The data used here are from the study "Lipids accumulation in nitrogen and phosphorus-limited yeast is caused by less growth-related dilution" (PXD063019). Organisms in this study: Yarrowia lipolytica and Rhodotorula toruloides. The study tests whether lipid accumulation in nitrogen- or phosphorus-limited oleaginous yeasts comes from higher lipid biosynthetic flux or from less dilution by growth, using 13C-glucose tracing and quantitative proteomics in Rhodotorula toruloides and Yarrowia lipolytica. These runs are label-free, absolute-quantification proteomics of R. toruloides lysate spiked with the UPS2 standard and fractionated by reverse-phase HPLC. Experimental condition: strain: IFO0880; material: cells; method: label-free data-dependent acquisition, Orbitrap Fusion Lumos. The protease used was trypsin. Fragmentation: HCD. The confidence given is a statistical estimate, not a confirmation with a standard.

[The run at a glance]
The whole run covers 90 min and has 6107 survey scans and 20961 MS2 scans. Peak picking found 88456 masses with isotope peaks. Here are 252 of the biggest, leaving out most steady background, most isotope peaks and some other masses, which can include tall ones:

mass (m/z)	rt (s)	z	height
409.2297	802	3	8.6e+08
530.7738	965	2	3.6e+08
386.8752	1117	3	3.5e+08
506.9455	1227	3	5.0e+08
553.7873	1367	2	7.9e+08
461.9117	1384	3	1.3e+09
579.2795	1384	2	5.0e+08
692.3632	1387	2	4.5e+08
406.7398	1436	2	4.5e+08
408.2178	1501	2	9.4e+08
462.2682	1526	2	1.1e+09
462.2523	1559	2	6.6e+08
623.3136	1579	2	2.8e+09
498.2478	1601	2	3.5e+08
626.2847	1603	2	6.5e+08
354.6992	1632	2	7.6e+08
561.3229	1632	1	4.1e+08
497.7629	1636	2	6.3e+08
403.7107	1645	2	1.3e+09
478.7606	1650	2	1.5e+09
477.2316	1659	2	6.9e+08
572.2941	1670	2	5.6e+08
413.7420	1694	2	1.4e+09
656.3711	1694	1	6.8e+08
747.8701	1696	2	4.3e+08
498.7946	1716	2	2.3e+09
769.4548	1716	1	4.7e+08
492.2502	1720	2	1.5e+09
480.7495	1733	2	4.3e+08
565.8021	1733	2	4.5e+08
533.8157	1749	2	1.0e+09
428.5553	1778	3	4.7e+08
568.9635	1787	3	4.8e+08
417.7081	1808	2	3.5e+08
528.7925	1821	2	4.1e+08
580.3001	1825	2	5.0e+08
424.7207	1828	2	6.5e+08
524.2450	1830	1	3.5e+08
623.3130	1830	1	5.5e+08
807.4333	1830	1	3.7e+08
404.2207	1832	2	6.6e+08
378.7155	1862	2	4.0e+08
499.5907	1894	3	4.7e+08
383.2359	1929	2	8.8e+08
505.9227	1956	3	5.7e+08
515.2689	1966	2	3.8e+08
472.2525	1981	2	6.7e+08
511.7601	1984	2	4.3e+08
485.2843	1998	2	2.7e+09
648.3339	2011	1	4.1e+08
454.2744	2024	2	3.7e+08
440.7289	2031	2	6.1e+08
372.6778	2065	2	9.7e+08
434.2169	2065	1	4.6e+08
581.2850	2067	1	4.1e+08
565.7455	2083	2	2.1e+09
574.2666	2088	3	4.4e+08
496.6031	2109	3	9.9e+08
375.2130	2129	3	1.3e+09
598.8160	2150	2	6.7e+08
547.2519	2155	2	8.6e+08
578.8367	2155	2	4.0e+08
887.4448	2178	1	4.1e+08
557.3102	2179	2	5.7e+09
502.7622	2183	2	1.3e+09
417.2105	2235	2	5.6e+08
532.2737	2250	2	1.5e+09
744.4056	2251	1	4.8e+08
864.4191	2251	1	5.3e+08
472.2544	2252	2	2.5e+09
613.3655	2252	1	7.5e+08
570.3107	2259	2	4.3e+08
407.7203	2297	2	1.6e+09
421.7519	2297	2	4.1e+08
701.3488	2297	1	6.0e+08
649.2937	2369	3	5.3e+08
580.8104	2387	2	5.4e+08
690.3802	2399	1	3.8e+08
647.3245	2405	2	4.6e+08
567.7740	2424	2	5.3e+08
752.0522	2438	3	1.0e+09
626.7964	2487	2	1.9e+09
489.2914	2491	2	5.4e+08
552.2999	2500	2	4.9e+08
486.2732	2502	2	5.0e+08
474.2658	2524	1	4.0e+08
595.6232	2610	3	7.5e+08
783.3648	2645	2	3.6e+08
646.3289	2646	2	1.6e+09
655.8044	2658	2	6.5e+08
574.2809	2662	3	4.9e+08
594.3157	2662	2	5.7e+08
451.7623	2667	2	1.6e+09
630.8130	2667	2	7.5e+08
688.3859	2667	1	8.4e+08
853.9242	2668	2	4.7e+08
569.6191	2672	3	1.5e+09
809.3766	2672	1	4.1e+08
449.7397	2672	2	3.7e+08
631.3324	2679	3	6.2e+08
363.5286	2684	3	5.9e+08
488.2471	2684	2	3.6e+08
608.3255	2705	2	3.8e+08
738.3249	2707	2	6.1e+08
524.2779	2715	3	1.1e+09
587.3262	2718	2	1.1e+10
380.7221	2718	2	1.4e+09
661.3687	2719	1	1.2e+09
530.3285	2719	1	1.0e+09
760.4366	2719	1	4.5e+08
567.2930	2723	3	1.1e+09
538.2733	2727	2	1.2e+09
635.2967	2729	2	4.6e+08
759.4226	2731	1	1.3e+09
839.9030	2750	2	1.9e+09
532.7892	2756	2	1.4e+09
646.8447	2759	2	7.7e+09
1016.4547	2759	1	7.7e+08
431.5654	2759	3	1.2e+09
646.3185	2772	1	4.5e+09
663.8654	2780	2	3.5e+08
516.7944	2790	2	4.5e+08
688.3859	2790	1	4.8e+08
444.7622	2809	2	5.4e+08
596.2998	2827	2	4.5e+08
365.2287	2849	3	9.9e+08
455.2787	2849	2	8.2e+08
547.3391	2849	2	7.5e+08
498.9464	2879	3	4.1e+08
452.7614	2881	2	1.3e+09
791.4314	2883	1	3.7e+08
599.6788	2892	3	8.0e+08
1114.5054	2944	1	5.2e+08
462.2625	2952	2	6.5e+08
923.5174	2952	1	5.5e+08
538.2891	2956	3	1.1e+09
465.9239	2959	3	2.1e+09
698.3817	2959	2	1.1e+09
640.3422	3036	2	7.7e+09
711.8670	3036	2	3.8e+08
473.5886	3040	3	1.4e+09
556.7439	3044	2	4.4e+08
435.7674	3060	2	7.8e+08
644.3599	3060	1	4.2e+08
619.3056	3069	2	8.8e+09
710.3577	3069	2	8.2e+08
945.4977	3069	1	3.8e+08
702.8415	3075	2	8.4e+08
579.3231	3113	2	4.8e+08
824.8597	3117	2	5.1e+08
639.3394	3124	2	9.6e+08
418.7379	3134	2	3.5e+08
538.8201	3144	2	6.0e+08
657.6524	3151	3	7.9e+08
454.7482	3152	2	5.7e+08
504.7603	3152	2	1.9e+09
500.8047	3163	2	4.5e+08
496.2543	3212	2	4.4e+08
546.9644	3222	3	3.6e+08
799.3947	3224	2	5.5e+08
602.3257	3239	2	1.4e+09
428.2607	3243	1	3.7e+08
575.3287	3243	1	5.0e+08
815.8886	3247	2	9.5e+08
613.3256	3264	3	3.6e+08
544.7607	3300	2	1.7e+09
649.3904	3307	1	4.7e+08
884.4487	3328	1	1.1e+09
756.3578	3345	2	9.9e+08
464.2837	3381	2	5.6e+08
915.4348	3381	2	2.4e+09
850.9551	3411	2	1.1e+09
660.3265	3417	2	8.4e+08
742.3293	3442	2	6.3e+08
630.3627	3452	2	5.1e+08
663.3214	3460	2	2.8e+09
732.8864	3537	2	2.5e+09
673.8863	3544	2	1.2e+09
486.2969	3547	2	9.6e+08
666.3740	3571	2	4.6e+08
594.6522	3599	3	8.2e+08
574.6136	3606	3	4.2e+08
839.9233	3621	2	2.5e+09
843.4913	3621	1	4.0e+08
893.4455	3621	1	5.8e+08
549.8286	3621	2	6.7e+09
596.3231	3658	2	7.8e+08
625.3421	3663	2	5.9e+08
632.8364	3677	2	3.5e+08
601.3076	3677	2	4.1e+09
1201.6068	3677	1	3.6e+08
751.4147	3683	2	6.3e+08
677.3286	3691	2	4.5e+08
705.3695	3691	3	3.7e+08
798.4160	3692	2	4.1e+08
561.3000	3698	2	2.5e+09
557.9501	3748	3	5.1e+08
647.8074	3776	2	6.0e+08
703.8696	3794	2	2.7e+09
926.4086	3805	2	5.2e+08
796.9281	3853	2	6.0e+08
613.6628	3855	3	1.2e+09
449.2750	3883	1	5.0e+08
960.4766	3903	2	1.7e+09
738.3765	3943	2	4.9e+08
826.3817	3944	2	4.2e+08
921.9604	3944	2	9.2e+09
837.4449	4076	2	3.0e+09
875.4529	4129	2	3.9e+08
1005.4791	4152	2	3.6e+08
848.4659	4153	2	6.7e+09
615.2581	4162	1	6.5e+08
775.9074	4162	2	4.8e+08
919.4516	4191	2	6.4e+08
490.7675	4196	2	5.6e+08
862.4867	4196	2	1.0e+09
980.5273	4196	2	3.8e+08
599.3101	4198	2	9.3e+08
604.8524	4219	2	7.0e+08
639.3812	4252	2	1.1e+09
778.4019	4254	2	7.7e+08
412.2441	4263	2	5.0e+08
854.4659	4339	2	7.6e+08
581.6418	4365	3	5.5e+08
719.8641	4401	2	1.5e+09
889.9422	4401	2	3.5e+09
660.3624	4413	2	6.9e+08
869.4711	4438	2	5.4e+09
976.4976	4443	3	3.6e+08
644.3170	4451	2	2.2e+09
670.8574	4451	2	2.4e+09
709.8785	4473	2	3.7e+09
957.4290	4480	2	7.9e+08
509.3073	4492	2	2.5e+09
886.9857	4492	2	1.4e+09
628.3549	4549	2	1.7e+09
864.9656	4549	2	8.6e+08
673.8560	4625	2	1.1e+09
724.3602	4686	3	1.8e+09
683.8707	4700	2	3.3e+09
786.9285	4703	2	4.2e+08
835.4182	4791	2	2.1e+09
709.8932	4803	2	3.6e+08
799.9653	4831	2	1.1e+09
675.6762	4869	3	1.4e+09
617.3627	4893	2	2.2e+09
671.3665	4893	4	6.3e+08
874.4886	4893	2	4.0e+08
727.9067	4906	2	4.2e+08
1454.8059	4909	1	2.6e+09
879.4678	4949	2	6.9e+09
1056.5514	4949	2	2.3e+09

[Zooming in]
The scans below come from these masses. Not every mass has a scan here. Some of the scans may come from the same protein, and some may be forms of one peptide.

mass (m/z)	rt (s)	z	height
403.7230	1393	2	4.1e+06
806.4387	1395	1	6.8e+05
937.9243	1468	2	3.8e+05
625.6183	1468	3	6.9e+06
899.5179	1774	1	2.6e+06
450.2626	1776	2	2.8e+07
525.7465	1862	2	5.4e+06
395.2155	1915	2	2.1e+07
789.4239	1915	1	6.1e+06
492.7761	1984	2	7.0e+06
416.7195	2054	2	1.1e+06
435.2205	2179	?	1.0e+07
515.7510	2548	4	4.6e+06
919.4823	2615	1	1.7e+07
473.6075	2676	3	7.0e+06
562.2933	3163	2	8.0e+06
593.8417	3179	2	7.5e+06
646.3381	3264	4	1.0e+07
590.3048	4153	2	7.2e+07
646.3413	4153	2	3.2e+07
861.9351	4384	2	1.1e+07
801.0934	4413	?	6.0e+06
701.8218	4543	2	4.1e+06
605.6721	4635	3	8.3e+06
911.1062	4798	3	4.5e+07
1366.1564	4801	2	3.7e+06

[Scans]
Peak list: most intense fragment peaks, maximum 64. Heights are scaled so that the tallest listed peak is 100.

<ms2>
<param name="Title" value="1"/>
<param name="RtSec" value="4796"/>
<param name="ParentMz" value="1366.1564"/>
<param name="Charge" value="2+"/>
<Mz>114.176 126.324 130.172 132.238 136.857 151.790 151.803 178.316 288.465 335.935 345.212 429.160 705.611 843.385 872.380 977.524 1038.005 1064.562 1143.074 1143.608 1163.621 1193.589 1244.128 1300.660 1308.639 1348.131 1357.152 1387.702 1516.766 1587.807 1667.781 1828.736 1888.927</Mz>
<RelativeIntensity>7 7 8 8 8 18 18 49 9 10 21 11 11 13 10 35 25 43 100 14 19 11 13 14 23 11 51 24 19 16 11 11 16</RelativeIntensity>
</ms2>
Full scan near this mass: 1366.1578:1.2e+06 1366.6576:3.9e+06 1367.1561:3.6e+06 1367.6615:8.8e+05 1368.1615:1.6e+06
Ions assigned: 345.212 is y3, 429.160 is b4-H2O, 843.385 is b7, 977.524 is y9, 1038.005 is y19++, 1064.562 is y10, 1143.074 is y21++, 1163.621 is y11, 1193.589 is y22++, 1244.128 is y23++, 1308.639 is y24++, 1357.152 is prec-H2O++, 1387.702 is y13, 1516.766 is y14, 1587.807 is y15, 1667.781 is b15, 1888.927 is y18
Ranking:
- DETTPLWTAEAESHVSPLFTSSPTK 0.99
From: BY PROTMAP: gi|472587037|gb|EMS24536.1| pseudouridine synthase [Rhodosporidium toruloides NP11] (FGENESH: predicted gene_2.358, A0A0K3C8Y5)

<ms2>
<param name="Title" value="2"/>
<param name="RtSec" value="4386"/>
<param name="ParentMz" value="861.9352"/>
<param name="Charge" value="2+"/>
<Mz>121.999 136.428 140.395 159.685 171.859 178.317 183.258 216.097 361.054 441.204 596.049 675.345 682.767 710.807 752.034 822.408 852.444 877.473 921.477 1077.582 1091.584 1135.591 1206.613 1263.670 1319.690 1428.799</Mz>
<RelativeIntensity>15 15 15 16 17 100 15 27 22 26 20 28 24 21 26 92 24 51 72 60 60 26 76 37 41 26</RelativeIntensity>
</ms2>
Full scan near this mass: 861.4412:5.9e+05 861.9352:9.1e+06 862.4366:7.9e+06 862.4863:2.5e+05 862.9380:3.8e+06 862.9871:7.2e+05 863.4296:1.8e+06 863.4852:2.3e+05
Ions assigned: 216.097 is b2, 675.345 is y7, 822.408 is y8, 921.477 is y9, 1091.584 is y11, 1206.613 is y12, 1319.690 is y13
Ranking:
- TNSTLDGLVFSGGIGER 0.90
From: Probable acetate kinase (FGENESH: predicted gene_3.561, A0A0K3C947)

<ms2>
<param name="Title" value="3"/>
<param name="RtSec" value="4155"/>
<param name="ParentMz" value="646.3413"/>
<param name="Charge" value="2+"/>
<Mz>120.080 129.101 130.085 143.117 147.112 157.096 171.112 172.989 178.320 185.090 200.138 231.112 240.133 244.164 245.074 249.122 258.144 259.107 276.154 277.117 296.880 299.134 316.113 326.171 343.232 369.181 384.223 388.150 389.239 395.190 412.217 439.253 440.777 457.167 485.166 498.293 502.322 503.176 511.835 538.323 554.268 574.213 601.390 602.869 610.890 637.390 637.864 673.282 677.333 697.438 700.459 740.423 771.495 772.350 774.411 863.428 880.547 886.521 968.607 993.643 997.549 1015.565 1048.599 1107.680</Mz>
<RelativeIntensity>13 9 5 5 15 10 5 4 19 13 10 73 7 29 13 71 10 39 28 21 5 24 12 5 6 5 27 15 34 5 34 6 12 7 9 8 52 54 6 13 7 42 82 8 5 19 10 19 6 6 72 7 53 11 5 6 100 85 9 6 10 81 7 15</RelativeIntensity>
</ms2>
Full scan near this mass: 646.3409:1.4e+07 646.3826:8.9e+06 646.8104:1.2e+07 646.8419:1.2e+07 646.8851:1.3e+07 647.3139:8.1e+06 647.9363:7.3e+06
Ions assigned: 120.080 is imm. F, 129.101 is y1-H2O, 130.085 is y1-NH3, 143.117 is int(AV-CO), 147.112 is y1, 171.112 is int(AV), 245.074 is int(ED), 249.122 is a2, 258.144 is y2-H2O, 259.107 is b2-H2O, 276.154 is y2, 277.117 is b2, 316.113 is int(EDA), 388.150 is b3-H2O, 389.239 is y3, 502.322 is y4, 503.176 is b4-H2O, 574.213 is b5-H2O, 601.390 is y5, 673.282 is b6-H2O, 700.459 is y6, 771.495 is y7, 772.350 is b7-H2O, 886.521 is y8, 997.549 is y9-H2O, 1015.565 is y9
Ranking:
- EFEDAVVLIEK 0.99
From: Cytochrome b-c1 complex subunit 2, mitochondrial (FGENESH: predicted gene_17.68, A0A0K3CP13)

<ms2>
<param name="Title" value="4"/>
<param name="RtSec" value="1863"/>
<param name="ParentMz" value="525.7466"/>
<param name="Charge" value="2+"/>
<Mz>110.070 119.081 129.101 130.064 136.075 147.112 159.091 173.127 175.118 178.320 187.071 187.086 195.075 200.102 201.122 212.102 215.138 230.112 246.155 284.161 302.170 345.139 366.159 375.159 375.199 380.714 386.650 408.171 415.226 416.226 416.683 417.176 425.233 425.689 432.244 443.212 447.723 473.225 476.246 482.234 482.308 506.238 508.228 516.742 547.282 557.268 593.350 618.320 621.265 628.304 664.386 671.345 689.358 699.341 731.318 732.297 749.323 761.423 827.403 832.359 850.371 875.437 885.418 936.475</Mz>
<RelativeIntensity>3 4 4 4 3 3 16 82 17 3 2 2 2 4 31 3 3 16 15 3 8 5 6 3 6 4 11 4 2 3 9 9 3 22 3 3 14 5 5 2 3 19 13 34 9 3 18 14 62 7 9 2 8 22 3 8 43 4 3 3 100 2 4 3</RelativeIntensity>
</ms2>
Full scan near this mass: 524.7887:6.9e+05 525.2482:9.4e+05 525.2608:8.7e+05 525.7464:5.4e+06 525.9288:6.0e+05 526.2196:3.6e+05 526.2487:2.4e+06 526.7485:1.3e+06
Ions assigned: 173.127 is a2, 175.118 is y1, 201.122 is b2, 212.102 is int(TQ-H2O), 215.138 is int(LT), 230.112 is int(TQ), 246.155 is y2, 284.161 is b3-H2O, 302.170 is b3, 345.139 is int(TQD), 366.159 is y6-H2O++, 375.199 is y3, 416.683 is y7-H2O++, 417.176 is y7-NH3++, 425.689 is y7++, 473.225 is y8-H2O++, 482.234 is y8++, 506.238 is y4, 516.742 is prec-H2O++, 621.265 is y5, 731.318 is y6-H2O, 732.297 is y6-NH3, 749.323 is y6, 832.359 is y7-H2O, 850.371 is y7
Ranking:
- SLTQDMEAR 0.99
From: BY PROTMAP: gi|472587037|gb|EMS24536.1| pseudouridine synthase [Rhodosporidium toruloides NP11] (FGENESH: predicted gene_2.358, A0A0K3C8Y5)
Likely also present: RAAEEAAWAAAGNTGK/3 at m/z 525.26, with 147.112 is y1, 476.246 is y5, 547.282 is y6, 557.268 is b5, 618.320 is y7, 628.304 is b6, 689.358 is y8, 699.341 is b7, 875.437 is y9, 885.418 is b8

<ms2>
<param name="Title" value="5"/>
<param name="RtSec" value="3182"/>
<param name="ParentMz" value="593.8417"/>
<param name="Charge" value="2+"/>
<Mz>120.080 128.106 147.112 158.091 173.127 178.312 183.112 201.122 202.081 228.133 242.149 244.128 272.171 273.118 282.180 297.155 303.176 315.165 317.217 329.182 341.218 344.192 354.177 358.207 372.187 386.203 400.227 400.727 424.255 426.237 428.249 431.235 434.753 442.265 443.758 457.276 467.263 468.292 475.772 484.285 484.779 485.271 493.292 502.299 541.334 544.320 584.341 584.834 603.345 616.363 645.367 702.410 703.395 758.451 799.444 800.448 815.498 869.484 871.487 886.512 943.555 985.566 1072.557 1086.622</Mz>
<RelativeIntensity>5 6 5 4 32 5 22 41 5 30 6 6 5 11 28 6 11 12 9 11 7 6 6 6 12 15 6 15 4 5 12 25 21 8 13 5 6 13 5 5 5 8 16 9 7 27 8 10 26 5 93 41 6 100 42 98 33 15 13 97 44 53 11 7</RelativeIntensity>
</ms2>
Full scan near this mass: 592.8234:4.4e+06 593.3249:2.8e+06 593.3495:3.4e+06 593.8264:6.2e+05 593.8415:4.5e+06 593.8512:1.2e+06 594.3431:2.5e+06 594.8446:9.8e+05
Ions assigned: 147.112 is y1, 244.128 is b3, 344.192 is a5, 354.177 is b5-H2O, 372.187 is b5, 428.249 is y4-NH3, 457.276 is a6, 467.263 is b6-H2O, 485.271 is b6, 502.299 is y5, 584.341 is b7, 584.834 is prec-H2O++, 603.345 is y6, 702.410 is y7, 815.498 is y8, 943.555 is y10
Ranking:
- SGVGALVTGNALK 0.99
From: BY PROTMAP: gi|342319466|gb|EGU11414.1| DUF89 domain-containing protein [Rhodotorula glutinis ATCC 204091] (FGENESH: predicted gene_13.68, A0A0K3CNW3)

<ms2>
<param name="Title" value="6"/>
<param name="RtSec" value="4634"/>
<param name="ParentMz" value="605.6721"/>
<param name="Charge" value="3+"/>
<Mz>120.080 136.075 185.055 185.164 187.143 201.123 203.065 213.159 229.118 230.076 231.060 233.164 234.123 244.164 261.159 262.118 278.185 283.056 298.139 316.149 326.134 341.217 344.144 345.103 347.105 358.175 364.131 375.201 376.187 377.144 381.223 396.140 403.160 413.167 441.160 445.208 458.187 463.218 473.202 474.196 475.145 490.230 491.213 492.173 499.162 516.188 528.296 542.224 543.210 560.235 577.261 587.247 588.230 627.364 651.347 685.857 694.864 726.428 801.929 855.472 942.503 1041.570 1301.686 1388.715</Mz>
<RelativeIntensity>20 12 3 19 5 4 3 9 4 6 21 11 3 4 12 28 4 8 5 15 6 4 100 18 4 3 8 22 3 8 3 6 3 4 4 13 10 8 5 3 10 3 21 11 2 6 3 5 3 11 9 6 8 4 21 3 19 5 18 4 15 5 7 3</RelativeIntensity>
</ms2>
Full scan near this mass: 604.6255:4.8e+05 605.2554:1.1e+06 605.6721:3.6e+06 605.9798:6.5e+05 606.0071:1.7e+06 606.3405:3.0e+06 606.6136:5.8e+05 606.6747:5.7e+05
Ions assigned: 120.080 is imm. F, 136.075 is imm. Y, 185.164 is a2, 213.159 is b2, 244.164 is y2, 298.139 is int(VSE-H2O), 316.149 is int(VSE), 381.223 is y3, 528.296 is y4, 627.364 is y5, 651.347 is y11++, 685.857 is y12-H2O++, 694.864 is y12++, 726.428 is y6, 801.929 is y14++, 855.472 is y7, 942.503 is y8, 1041.570 is y9, 1301.686 is y11, 1388.715 is y12
Ranking:
- LVTLSPYVSEVVFHPK 0.99
From: BY PROTMAP: gi|342319466|gb|EGU11414.1| DUF89 domain-containing protein [Rhodotorula glutinis ATCC 204091] (FGENESH: predicted gene_13.68, A0A0K3CNW3)

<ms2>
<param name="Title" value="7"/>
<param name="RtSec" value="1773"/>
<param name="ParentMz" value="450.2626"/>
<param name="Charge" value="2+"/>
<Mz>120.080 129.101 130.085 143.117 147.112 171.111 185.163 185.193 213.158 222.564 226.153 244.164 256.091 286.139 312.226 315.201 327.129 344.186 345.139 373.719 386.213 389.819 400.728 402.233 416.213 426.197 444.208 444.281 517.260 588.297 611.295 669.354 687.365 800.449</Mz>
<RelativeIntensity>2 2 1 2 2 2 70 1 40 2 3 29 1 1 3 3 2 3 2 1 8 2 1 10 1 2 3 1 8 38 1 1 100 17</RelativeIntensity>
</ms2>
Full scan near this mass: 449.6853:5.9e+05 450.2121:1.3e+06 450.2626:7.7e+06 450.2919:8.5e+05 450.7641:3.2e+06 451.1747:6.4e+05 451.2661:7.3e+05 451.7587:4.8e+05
Ions assigned: 129.101 is y1-H2O, 130.085 is y1-NH3, 143.117 is int(VA-CO), 147.112 is y1, 171.111 is int(VA), 185.163 is a2, 213.158 is b2, 226.153 is y2-H2O, 244.164 is y2, 286.139 is y6-NH3++, 312.226 is b3, 315.201 is y3, 344.186 is y7++, 345.139 is int(ADSA), 400.728 is y8++, 402.233 is y4, 517.260 is y5, 588.297 is y6, 669.354 is y7-H2O, 687.365 is y7, 800.449 is y8
Ranking:
- VLVADSAPK 0.99
From: DNA-directed RNA polymerase subunit (RHTO0S_28e01750g, A0A061BRG3)

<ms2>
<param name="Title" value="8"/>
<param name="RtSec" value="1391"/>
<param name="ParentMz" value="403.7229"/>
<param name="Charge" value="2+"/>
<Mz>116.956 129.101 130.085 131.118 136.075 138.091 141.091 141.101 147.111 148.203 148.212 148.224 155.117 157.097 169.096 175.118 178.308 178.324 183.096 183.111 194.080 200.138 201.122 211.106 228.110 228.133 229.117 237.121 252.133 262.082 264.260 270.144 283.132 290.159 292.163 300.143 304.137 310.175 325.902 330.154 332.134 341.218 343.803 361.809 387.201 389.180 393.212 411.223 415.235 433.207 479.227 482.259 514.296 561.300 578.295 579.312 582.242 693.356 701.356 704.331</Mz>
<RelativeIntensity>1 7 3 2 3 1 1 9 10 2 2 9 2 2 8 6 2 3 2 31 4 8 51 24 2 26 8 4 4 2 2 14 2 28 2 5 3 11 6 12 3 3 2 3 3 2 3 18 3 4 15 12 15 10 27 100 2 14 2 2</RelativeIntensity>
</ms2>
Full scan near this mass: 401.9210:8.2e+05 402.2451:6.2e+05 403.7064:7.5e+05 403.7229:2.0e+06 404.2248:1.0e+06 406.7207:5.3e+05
Ions assigned: 129.101 is y1-H2O, 130.085 is y1-NH3, 136.075 is imm. Y, 141.101 is int(PA-CO), 147.111 is y1, 169.096 is int(PA), 200.138 is a2, 211.106 is b2-NH3, 228.133 is b2, 252.133 is int(PAT-H2O), 270.144 is int(PAT), 290.159 is y5++, 292.163 is y2-H2O, 310.175 is y2, 393.212 is y3-H2O, 411.223 is y3, 433.207 is int(PATY), 482.259 is y4, 561.300 is y5-H2O, 579.312 is y5, 693.356 is y6
Ranking:
- LNPATYK 0.98
From: Cytochrome b-c1 complex subunit 2, mitochondrial (FGENESH: predicted gene_17.68, A0A0K3CP13)

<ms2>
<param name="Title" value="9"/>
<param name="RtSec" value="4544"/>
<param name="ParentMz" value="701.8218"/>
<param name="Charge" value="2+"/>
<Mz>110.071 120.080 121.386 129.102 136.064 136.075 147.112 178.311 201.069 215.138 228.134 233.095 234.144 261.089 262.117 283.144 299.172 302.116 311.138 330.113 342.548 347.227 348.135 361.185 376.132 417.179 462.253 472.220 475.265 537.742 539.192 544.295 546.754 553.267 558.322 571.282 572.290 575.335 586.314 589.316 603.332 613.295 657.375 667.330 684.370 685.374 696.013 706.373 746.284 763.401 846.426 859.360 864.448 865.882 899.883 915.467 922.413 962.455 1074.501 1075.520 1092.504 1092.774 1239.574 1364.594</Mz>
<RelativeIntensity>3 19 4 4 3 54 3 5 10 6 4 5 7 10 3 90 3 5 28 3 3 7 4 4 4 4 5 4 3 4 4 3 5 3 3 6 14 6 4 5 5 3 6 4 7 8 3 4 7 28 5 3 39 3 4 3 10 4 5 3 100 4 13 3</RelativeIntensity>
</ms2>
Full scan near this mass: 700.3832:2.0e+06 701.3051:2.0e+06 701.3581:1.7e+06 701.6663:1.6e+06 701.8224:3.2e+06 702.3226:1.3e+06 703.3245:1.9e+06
Ions assigned: 120.080 is imm. F, 129.102 is y1-H2O, 136.075 is imm. Y, 147.112 is y1, 234.144 is y2, 283.144 is a2, 311.138 is b2, 347.227 is y3, 348.135 is int(FC[Nethylmaleimide]-CO), 376.132 is int(FC[Nethylmaleimide]), 417.179 is int(GMLD), 462.253 is y4, 537.742 is y9-H2O++, 539.192 is b3, 546.754 is y9++, 575.335 is y5, 706.373 is y6, 763.401 is y7, 846.426 is y8-H2O, 864.448 is y8, 1074.501 is y9-H2O, 1092.504 is y9, 1239.574 is y10
Ranking:
- YFC[Nethylmaleimide]TGMLDISK 0.99
From: DIS3-like exonuclease 2 (FGENESH: predicted gene_11.273, A0A0K3CRX3)

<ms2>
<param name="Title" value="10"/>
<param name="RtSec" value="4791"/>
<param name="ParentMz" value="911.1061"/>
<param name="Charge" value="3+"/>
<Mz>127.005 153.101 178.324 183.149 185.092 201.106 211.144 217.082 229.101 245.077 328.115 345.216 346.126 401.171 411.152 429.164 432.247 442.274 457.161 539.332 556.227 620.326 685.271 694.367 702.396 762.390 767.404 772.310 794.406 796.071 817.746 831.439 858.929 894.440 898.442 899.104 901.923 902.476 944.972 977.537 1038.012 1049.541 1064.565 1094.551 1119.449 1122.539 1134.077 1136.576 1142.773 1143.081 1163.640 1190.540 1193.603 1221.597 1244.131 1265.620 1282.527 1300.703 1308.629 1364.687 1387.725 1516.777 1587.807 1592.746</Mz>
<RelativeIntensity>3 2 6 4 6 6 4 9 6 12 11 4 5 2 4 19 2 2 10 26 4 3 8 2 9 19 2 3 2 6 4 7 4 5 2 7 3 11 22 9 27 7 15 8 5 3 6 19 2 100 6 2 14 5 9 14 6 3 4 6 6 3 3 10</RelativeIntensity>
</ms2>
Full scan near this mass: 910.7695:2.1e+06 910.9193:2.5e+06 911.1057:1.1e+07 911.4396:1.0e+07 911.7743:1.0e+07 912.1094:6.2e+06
The same neutral mass as scan 1, in a different charge state and at about the same time. Shared peaks include scan 1's y11, y13, y14, y15, y19++, y21++, y22++ and y23++.
Ions assigned: 183.149 is int(PL-CO), 185.092 is int(SP), 211.144 is int(PL), 217.082 is a2, 245.077 is b2, 328.115 is b3-H2O, 345.216 is y3, 346.126 is b3, 401.171 is int(AEAE), 429.164 is b4-H2O, 432.247 is y4, 620.326 is y6, 694.367 is y13++, 767.404 is y7, 794.406 is y15++, 796.071 is y22+++, 858.929 is y16++, 894.440 is y17++, 944.972 is y18++, 977.537 is y9, 1038.012 is y19++, 1064.565 is y10, 1094.551 is y20++, 1134.077 is y21-H2O++, 1143.081 is y21++, 1163.640 is y11, 1193.603 is y22++, 1244.131 is y23++, 1300.703 is y12, 1387.725 is y13, 1516.777 is y14, 1587.807 is y15
Ranking:
- DETTPLWTAEAESHVSPLFTSSPTK 0.99
From: BY PROTMAP: gi|472587037|gb|EMS24536.1| pseudouridine synthase [Rhodosporidium toruloides NP11] (FGENESH: predicted gene_2.358, A0A0K3C8Y5)

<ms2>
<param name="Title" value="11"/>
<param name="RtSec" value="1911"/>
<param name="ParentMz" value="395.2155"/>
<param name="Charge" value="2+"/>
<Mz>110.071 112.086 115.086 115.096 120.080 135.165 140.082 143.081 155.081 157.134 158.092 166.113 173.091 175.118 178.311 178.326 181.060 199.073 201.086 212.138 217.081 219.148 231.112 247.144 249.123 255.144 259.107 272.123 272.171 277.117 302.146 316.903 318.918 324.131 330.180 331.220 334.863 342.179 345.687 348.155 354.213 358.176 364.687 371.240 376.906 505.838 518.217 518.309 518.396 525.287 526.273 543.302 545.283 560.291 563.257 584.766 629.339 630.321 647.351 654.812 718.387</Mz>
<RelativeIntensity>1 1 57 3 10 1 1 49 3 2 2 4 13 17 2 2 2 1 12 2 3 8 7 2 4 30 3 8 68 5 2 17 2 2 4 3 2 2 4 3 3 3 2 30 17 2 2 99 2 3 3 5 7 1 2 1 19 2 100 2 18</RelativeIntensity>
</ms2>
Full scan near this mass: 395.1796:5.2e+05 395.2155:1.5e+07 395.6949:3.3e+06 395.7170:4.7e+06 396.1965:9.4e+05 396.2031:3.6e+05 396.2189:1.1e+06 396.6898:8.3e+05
Ions assigned: 112.086 is imm. R-NH3, 115.086 is a2, 120.080 is imm. F, 143.081 is b2, 158.092 is y1-NH3, 173.091 is int(AE-CO), 175.118 is y1, 201.086 is int(AE), 219.148 is int(FV-CO), 247.144 is int(FV), 249.123 is int(EF-CO), 255.144 is y2-NH3, 259.107 is int(EF-H2O), 272.123 is b3, 272.171 is y2, 277.117 is int(EF), 348.155 is int(AEF), 354.213 is y3-NH3, 371.240 is y3, 518.309 is y4, 629.339 is y5-H2O, 630.321 is y5-NH3, 647.351 is y5, 718.387 is y6
Ranking:
- AAEFVPR 0.99
From: PAN2-PAN3 deadenylation complex subunit PAN3 (FGENESH: predicted gene_13.154, A0A0K3CNA9)

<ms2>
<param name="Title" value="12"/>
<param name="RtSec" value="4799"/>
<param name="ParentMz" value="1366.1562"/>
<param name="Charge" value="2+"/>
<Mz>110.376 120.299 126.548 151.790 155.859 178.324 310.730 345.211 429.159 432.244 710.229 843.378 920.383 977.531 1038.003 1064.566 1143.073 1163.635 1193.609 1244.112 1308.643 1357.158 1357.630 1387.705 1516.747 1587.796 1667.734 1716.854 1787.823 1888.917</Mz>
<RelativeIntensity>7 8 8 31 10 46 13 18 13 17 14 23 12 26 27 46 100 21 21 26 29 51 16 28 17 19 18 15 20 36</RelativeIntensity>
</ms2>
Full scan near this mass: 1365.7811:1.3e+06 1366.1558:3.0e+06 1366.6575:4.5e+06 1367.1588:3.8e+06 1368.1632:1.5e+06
Same precursor as scan 1 and at about the same time. Recurring here: that scan's y14, y15, y18, y19++, y21++, y22++, y23++ and y24++.
Ions assigned: 345.211 is y3, 429.159 is b4-H2O, 432.244 is y4, 843.378 is b7, 977.531 is y9, 1038.003 is y19++, 1064.566 is y10, 1143.073 is y21++, 1163.635 is y11, 1193.609 is y22++, 1244.112 is y23++, 1308.643 is y24++, 1357.158 is prec-H2O++, 1357.630 is prec-NH3++, 1387.705 is y13, 1516.747 is y14, 1587.796 is y15, 1667.734 is b15, 1716.854 is y16, 1888.917 is y18
Ranking:
- DETTPLWTAEAESHVSPLFTSSPTK 0.99
From: BY PROTMAP: gi|472587037|gb|EMS24536.1| pseudouridine synthase [Rhodosporidium toruloides NP11] (FGENESH: predicted gene_2.358, A0A0K3C8Y5)

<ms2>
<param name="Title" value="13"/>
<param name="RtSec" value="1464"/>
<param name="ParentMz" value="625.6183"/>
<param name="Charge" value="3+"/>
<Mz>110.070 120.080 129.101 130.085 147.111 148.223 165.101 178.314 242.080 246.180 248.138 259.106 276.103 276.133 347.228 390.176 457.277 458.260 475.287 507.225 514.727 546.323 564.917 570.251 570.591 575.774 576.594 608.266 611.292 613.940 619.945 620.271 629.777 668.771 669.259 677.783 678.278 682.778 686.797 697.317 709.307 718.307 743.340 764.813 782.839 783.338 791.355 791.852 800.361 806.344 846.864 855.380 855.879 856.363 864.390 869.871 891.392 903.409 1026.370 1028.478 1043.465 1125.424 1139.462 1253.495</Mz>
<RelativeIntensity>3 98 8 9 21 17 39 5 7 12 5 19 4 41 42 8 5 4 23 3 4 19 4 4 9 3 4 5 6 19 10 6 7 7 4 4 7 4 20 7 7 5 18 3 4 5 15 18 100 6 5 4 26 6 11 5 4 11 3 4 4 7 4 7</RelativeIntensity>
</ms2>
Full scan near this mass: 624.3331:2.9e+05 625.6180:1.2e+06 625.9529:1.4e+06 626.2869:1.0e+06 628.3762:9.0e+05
Ions assigned: 110.070 is imm. H, 120.080 is imm. F, 129.101 is y1-H2O, 130.085 is y1-NH3, 147.111 is y1, 246.180 is y2, 248.138 is a2, 259.106 is b2-NH3, 276.133 is b2, 347.228 is y3, 390.176 is b3, 457.277 is y4-H2O, 458.260 is y4-NH3, 475.287 is y4, 514.727 is y9++, 546.323 is y5, 570.251 is y10-H2O++, 576.594 is y15+++, 619.945 is prec-NH3+++, 629.777 is y11++, 678.278 is y12-NH3++, 686.797 is y12++, 697.317 is y6, 743.340 is y13++, 764.813 is b13++, 791.355 is y14-H2O++, 791.852 is y14-NH3++, 800.361 is y14++, 855.380 is y15-H2O++, 856.363 is b15-NH3++, 864.390 is y15++, 891.392 is y8
Ranking:
- FQNLNTEHGHC[Trioxidation]AQTVK 0.90
From: DIS3-like exonuclease 2 (FGENESH: predicted gene_11.273, A0A0K3CRX3)

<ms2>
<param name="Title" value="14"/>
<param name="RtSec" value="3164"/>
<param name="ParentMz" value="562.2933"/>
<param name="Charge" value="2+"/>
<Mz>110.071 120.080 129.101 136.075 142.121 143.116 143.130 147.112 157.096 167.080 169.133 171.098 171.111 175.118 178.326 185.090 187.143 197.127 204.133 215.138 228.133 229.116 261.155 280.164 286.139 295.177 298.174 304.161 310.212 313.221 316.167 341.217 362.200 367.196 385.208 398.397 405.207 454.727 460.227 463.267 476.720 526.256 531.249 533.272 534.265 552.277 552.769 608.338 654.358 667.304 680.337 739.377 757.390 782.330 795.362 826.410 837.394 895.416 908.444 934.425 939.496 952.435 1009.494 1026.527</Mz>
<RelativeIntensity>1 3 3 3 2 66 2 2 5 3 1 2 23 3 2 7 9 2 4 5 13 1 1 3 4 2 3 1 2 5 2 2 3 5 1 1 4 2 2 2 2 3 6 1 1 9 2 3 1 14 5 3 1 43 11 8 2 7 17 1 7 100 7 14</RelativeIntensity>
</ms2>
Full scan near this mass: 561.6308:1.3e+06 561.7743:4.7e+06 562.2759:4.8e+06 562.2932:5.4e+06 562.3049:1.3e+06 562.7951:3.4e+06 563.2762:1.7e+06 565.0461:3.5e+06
Ions assigned: 129.101 is y1-H2O, 136.075 is imm. Y, 147.112 is y1, 157.096 is a2, 167.080 is b2-H2O, 185.090 is b2, 204.133 is y2, 280.164 is b3-H2O, 298.174 is b3, 367.196 is y3, 385.208 is b4, 608.338 is y5, 739.377 is y6, 757.390 is b7, 826.410 is y7, 939.496 is y8, 1009.494 is y9-NH3, 1026.527 is y9
Ranking:
- PSLSMQLYGK 0.99
From: RHTO0S01e03246g1_1 (RHTO0S_01e03246g, A0A061AJX2)

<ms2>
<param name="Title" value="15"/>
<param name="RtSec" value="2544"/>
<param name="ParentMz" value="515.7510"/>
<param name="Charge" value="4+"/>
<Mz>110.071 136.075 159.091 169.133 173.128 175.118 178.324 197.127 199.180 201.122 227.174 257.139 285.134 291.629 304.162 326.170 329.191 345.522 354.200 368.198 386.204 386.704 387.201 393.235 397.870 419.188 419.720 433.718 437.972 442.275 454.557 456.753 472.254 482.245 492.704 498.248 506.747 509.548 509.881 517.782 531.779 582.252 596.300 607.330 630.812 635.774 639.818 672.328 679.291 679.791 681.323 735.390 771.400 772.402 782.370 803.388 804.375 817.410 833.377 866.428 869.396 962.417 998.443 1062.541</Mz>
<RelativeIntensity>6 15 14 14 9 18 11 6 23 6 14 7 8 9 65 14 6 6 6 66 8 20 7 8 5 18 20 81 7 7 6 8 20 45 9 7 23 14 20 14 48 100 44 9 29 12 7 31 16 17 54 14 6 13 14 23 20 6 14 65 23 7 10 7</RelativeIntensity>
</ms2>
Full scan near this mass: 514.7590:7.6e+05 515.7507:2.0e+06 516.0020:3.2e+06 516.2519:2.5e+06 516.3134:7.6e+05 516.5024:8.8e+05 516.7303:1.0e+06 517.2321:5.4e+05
Ions assigned: 110.071 is imm. H, 136.075 is imm. Y, 169.133 is int(PV-CO), 173.128 is int(TV-CO), 175.118 is y1, 197.127 is int(PV), 201.122 is int(TV), 291.629 is y4++, 304.162 is y2, 326.170 is int(PVE), 368.198 is b6++, 393.235 is b3, 397.870 is b10+++, 419.188 is y3, 433.718 is b7++, 482.245 is b8++, 531.779 is b9++, 582.252 is y4, 596.300 is b10++, 607.330 is b5, 630.812 is b11-H2O++, 639.818 is b11++, 681.323 is y5, 735.390 is b6, 782.370 is y6, 866.428 is b7, 869.396 is y7, 998.443 is y8, 1062.541 is b9
Ranking:
- RVHVDQMPVESTVYDER 0.99
From: DIS3-like exonuclease 2 (FGENESH: predicted gene_11.273, A0A0K3CRX3)

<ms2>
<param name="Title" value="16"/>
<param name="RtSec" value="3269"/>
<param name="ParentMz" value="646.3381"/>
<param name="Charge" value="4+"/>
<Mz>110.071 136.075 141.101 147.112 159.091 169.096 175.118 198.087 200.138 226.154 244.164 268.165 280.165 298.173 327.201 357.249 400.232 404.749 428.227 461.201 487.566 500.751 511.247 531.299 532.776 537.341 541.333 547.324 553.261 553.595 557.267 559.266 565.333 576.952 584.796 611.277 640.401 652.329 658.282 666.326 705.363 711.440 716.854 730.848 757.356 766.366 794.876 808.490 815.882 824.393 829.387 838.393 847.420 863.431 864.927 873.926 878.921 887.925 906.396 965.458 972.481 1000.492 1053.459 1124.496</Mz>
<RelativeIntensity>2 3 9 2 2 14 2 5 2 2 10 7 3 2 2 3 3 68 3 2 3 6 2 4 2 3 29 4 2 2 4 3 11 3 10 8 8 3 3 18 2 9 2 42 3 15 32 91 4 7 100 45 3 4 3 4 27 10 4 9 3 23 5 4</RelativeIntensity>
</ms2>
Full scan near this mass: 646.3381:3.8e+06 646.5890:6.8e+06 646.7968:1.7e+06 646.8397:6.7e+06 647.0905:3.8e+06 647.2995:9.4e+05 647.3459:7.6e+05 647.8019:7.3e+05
Ions assigned: 110.071 is imm. H, 136.075 is imm. Y, 141.101 is int(PA-CO), 147.112 is y1, 169.096 is int(PA), 226.154 is y2-H2O, 244.164 is y2, 268.165 is int(VPA), 280.165 is int(PSL-H2O), 298.173 is int(PSL), 357.249 is y3, 404.749 is y8++, 461.201 is int(PAYE), 487.566 is b13+++, 500.751 is b9++, 511.247 is b14+++, 541.333 is y5, 559.266 is b16+++, 565.333 is int(PAVPSL), 584.796 is b11++, 640.401 is y6, 666.326 is b12++, 705.363 is b6, 711.440 is y7, 730.848 is b13++, 757.356 is b14-H2O++, 766.366 is b14++, 794.876 is b15++, 808.490 is y8, 829.387 is b16-H2O++, 838.393 is b16++, 863.431 is b8, 878.921 is b17-H2O++, 887.925 is b17++, 1000.492 is b9
Ranking:
- RQSVAYSAHPAYEAGSVPAVPSLPK 0.99
From: Cytochrome b-c1 complex subunit 2, mitochondrial (FGENESH: predicted gene_17.68, A0A0K3CP13)

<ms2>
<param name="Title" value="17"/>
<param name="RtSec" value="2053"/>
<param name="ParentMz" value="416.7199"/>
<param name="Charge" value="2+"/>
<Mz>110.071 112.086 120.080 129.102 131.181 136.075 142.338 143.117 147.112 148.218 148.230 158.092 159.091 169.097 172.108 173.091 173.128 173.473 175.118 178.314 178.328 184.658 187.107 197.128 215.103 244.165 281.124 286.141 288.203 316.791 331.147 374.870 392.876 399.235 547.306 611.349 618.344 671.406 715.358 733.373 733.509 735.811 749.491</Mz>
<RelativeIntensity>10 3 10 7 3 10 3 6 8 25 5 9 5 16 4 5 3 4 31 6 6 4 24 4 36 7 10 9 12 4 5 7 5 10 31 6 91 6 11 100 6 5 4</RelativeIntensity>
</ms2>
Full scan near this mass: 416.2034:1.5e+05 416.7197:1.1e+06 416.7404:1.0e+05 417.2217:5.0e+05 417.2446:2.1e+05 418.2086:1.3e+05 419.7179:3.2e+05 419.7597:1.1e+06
Ions assigned: 112.086 is imm. R-NH3, 158.092 is y1-NH3, 175.118 is y1, 187.107 is a2, 215.103 is b2, 286.141 is b3, 288.203 is y2, 331.147 is int(AMQ), 399.235 is y3-NH3, 547.306 is y4, 618.344 is y5, 715.358 is y6-H2O, 733.373 is y6
Ranking:
- VDAMQLR 0.75
From: BY PROTMAP: gi|472587058|gb|EMS24557.1| tubulin-tyrosine ligase [Rhodosporidium toruloides NP11] gi|647394757|emb|CDR35991.1| RHTO0S01e11716g1_1 [Rhodosporidium toruloides] (FGENESH: predicted gene_2.376, A0A0K3CDV9), if the peptide is right

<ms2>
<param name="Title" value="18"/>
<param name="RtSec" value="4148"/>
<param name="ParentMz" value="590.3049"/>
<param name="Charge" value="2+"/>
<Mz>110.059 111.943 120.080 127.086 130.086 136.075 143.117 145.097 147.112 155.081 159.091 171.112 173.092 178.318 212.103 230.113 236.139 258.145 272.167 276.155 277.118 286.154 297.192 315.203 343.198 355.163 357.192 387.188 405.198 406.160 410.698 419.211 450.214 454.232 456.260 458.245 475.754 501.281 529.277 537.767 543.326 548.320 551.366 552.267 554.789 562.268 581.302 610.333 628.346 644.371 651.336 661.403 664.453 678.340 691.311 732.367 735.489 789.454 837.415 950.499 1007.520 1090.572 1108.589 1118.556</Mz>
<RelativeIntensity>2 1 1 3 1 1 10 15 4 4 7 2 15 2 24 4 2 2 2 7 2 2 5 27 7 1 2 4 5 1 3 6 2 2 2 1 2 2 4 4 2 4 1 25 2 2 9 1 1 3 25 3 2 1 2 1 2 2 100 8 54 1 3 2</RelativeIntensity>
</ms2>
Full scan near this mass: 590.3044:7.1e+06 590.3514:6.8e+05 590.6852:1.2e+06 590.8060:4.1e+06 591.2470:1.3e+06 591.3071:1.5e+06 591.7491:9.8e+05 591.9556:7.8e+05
Ions assigned: 120.080 is imm. F, 130.086 is y1-NH3, 143.117 is int(GI-CO), 145.097 is a2, 147.112 is y1, 155.081 is b2-H2O, 159.091 is imm. W, 171.112 is int(GI), 173.092 is b2, 212.103 is b3-H2O, 230.113 is b3, 258.145 is y2-H2O, 276.155 is y2, 277.118 is int(FE), 286.154 is int(WV), 315.203 is a4, 343.198 is b4, 357.192 is int(GIW), 387.188 is y3-H2O, 405.198 is y3, 406.160 is int(FEE), 410.698 is y6-NH3++, 419.211 is y6++, 456.260 is int(GIWV), 475.754 is y7++, 501.281 is a5, 529.277 is b5, 552.267 is y4, 554.789 is y9++, 562.268 is int(WVFE), 581.302 is prec-H2O++, 610.333 is b6-H2O, 628.346 is b6, 651.336 is y5, 837.415 is y6, 950.499 is y7, 1007.520 is y8
Ranking:
- ATGIWVFEEK 0.99
From: RHTO0S01e03246g1_1 (RHTO0S_01e03246g, A0A061AJX2)

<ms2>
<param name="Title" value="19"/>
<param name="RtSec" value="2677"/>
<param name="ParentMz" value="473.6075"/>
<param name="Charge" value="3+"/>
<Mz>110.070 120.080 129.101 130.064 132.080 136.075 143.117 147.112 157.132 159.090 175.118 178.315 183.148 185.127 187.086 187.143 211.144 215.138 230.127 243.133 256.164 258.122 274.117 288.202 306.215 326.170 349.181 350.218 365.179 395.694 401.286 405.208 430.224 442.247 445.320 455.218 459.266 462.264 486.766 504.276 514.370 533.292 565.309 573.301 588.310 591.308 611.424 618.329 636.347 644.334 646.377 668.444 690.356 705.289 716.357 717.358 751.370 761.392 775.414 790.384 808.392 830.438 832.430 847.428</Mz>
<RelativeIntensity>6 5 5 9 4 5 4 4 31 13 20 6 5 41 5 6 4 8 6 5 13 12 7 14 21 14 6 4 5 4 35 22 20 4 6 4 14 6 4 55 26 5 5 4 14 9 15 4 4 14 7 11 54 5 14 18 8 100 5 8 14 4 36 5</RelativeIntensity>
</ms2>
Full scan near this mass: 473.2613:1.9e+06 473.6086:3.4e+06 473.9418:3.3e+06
Ions assigned: 110.070 is imm. H, 175.118 is y1, 288.202 is y2, 306.215 is y5++, 350.218 is b3, 395.694 is b9-H2O++, 401.286 is y3, 514.370 is y4, 565.309 is b6, 611.424 is y5, 618.329 is b7-H2O, 636.347 is b7, 668.444 is y6, 751.370 is b8, 790.384 is b9-H2O, 808.392 is b9
Ranking:
- IVHGGTADGPILIR 0.99
From: Probable acetate kinase (FGENESH: predicted gene_3.561, A0A0K3C947)
Likely also present: LAAWVTER/2 at m/z 473.26, with 185.127 is b2, 256.164 is b3, 405.208 is y3, 442.247 is b4, 504.276 is y4, 690.356 is y5, 761.392 is y6, 832.430 is y7

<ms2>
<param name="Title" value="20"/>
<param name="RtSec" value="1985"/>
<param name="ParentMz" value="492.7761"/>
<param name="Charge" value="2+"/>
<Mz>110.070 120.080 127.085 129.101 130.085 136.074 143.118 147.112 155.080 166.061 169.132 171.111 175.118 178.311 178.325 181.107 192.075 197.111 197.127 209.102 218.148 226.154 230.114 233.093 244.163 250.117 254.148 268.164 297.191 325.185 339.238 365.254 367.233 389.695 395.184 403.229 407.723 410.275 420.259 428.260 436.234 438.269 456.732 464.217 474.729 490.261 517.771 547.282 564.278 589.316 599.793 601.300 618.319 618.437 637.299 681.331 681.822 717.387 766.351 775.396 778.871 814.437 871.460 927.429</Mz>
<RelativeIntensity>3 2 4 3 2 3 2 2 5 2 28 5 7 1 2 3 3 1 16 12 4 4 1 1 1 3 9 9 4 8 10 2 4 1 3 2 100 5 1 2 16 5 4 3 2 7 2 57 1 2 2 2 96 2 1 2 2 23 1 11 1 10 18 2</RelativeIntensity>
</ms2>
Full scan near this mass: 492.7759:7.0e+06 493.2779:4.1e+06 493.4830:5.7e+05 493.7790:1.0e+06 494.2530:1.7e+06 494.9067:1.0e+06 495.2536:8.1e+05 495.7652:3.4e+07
Ions assigned: 127.085 is int(GP-CO), 143.118 is a2, 155.080 is int(GP), 169.132 is int(PV-CO), 171.111 is b2, 175.118 is y1, 197.127 is int(PV), 254.148 is int(GPV), 268.164 is b3, 325.185 is int(GPVA), 339.238 is a4, 367.233 is b4, 403.229 is y3, 407.723 is y8++, 410.275 is a5, 420.259 is b5-H2O, 436.234 is y9++, 438.269 is b5, 490.261 is y4, 547.282 is y5, 618.319 is y6, 717.387 is y7, 814.437 is y8, 871.460 is y9
Ranking:
- LGPVAGSVER 0.99
From: Cytochrome b-c1 complex subunit 2, mitochondrial (FGENESH: predicted gene_17.68, A0A0K3CP13)

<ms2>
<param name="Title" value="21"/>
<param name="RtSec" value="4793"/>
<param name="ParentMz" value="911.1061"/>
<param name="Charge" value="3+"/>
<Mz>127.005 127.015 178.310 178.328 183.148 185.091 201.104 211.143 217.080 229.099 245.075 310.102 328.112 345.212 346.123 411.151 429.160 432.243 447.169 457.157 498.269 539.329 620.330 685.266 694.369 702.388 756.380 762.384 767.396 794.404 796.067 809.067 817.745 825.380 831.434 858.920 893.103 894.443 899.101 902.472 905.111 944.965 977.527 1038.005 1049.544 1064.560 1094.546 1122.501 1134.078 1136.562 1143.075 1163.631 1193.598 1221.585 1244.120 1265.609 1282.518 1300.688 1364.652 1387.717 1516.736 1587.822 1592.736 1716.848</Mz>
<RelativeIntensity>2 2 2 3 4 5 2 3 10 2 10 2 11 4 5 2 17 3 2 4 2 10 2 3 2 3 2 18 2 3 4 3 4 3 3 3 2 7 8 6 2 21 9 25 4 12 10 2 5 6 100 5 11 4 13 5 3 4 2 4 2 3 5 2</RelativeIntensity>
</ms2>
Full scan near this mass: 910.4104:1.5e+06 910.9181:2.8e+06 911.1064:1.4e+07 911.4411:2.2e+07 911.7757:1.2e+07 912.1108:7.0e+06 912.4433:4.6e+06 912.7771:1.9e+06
Same precursor as scan 10 and at about the same time. The peaks in common include that scan's y17++, y18++, y19++, y20++, y21++, y22++, y22+++ and y23++.
Ions assigned: 183.148 is int(PL-CO), 185.091 is int(SP), 211.143 is int(PL), 217.080 is a2, 245.075 is b2, 328.112 is b3-H2O, 345.212 is y3, 346.123 is b3, 429.160 is b4-H2O, 432.243 is y4, 447.169 is b4, 498.269 is int(TPLW), 620.330 is y6, 694.369 is y13++, 767.396 is y7, 794.404 is y15++, 796.067 is y22+++, 825.380 is b7-H2O, 858.920 is y16++, 894.443 is y17++, 905.111 is prec-H2O+++, 944.965 is y18++, 977.527 is y9, 1038.005 is y19++, 1064.560 is y10, 1094.546 is y20++, 1134.078 is y21-H2O++, 1143.075 is y21++, 1163.631 is y11, 1193.598 is y22++, 1244.120 is y23++, 1300.688 is y12, 1387.717 is y13, 1716.848 is y16
Ranking:
- DETTPLWTAEAESHVSPLFTSSPTK 0.99
From: BY PROTMAP: gi|472587037|gb|EMS24536.1| pseudouridine synthase [Rhodosporidium toruloides NP11] (FGENESH: predicted gene_2.358, A0A0K3C8Y5)

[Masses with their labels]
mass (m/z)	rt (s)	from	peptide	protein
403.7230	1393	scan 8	LNPATYK	Cytochrome b-c1 complex subunit 2, mitochondrial (A0A0K3CP13)
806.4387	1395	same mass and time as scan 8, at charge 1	LNPATYK	Cytochrome b-c1 complex subunit 2, mitochondrial (A0A0K3CP13)
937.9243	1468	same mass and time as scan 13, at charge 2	FQNLNTEHGHC[Trioxidation]AQTVK	DIS3-like exonuclease 2 (A0A0K3CRX3)
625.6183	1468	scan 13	FQNLNTEHGHC[Trioxidation]AQTVK	DIS3-like exonuclease 2 (A0A0K3CRX3)
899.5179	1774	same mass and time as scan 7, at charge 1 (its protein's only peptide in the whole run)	VLVADSAPK	DNA-directed RNA polymerase subunit (A0A061BRG3) (rests on one peptide)
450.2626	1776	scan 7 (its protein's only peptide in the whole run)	VLVADSAPK	DNA-directed RNA polymerase subunit (A0A061BRG3) (rests on one peptide)
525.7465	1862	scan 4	SLTQDMEAR	BY PROTMAP: gi|472587037|gb|EMS24536.1| pseudouridine synthase [Rhodosporidium toruloides NP11] (A0A0K3C8Y5)
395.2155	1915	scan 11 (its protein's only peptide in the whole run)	AAEFVPR	PAN2-PAN3 deadenylation complex subunit PAN3 (A0A0K3CNA9) (rests on one peptide)
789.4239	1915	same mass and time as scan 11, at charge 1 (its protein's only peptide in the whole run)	AAEFVPR	PAN2-PAN3 deadenylation complex subunit PAN3 (A0A0K3CNA9) (rests on one peptide)
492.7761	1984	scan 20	LGPVAGSVER	Cytochrome b-c1 complex subunit 2, mitochondrial (A0A0K3CP13)
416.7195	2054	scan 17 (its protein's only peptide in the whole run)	VDAMQLR (uncertain)	BY PROTMAP: gi|472587058|gb|EMS24557.1| tubulin-tyrosine ligase [Rhodosporidium toruloides NP11] gi|647394757|emb|CDR35991.1| RHTO0S01e11716g1_1 [Rhodosporidium toruloides] (A0A0K3CDV9), if the peptide is right (rests on one peptide)
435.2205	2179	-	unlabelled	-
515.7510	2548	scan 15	RVHVDQMPVESTVYDER	DIS3-like exonuclease 2 (A0A0K3CRX3)
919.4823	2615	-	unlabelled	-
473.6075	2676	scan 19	IVHGGTADGPILIR	Probable acetate kinase (A0A0K3C947)
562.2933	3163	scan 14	PSLSMQLYGK	RHTO0S01e03246g1_1 (A0A061AJX2)
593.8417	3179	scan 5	SGVGALVTGNALK	BY PROTMAP: gi|342319466|gb|EGU11414.1| DUF89 domain-containing protein [Rhodotorula glutinis ATCC 204091] (A0A0K3CNW3)
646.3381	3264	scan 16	RQSVAYSAHPAYEAGSVPAVPSLPK	Cytochrome b-c1 complex subunit 2, mitochondrial (A0A0K3CP13)
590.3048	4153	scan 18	ATGIWVFEEK	RHTO0S01e03246g1_1 (A0A061AJX2)
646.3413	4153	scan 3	EFEDAVVLIEK	Cytochrome b-c1 complex subunit 2, mitochondrial (A0A0K3CP13)
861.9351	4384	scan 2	TNSTLDGLVFSGGIGER	Probable acetate kinase (A0A0K3C947)
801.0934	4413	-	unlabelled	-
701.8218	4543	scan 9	YFC[Nethylmaleimide]TGMLDISK	DIS3-like exonuclease 2 (A0A0K3CRX3)
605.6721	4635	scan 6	LVTLSPYVSEVVFHPK	BY PROTMAP: gi|342319466|gb|EGU11414.1| DUF89 domain-containing protein [Rhodotorula glutinis ATCC 204091] (A0A0K3CNW3)
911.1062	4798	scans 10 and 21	DETTPLWTAEAESHVSPLFTSSPTK	BY PROTMAP: gi|472587037|gb|EMS24536.1| pseudouridine synthase [Rhodosporidium toruloides NP11] (A0A0K3C8Y5)
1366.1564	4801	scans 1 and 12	DETTPLWTAEAESHVSPLFTSSPTK	BY PROTMAP: gi|472587037|gb|EMS24536.1| pseudouridine synthase [Rhodosporidium toruloides NP11] (A0A0K3C8Y5)

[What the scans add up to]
- Scans 1, 4, 10, 12 and 21: 2 peptides of BY PROTMAP: gi|472587037|gb|EMS24536.1| pseudouridine synthase [Rhodosporidium toruloides NP11] (FGENESH: predicted gene_2.358, A0A0K3C8Y5). These scans cover residues 174-198 and 791-799 of its 812 residues.
- Scans 2 and 19: 2 peptides of Probable acetate kinase (FGENESH: predicted gene_3.561, A0A0K3C947). These scans cover residues 101-114 and 356-372 of its 445 residues.
- Scans 3, 8, 16 and 20: 4 peptides of Cytochrome b-c1 complex subunit 2, mitochondrial (FGENESH: predicted gene_17.68, A0A0K3CP13). These scans cover residues 457-491, 717-723 and 887-897 of its 1176 residues.
- Scans 5 and 6: 2 peptides of BY PROTMAP: gi|342319466|gb|EGU11414.1| DUF89 domain-containing protein [Rhodotorula glutinis ATCC 204091] (FGENESH: predicted gene_13.68, A0A0K3CNW3). These scans cover residues 114-126 and 560-575 of its 724 residues.
- Scans 9, 13 and 15: 3 peptides of DIS3-like exonuclease 2 (FGENESH: predicted gene_11.273, A0A0K3CRX3). These scans cover residues 1167-1177, 1301-1317 and 1406-1421 of its 1450 residues.
- Scans 14 and 18: 2 peptides of RHTO0S01e03246g1_1 (RHTO0S_01e03246g, A0A061AJX2). These scans cover residues 134-143 and 599-608 of its 618 residues.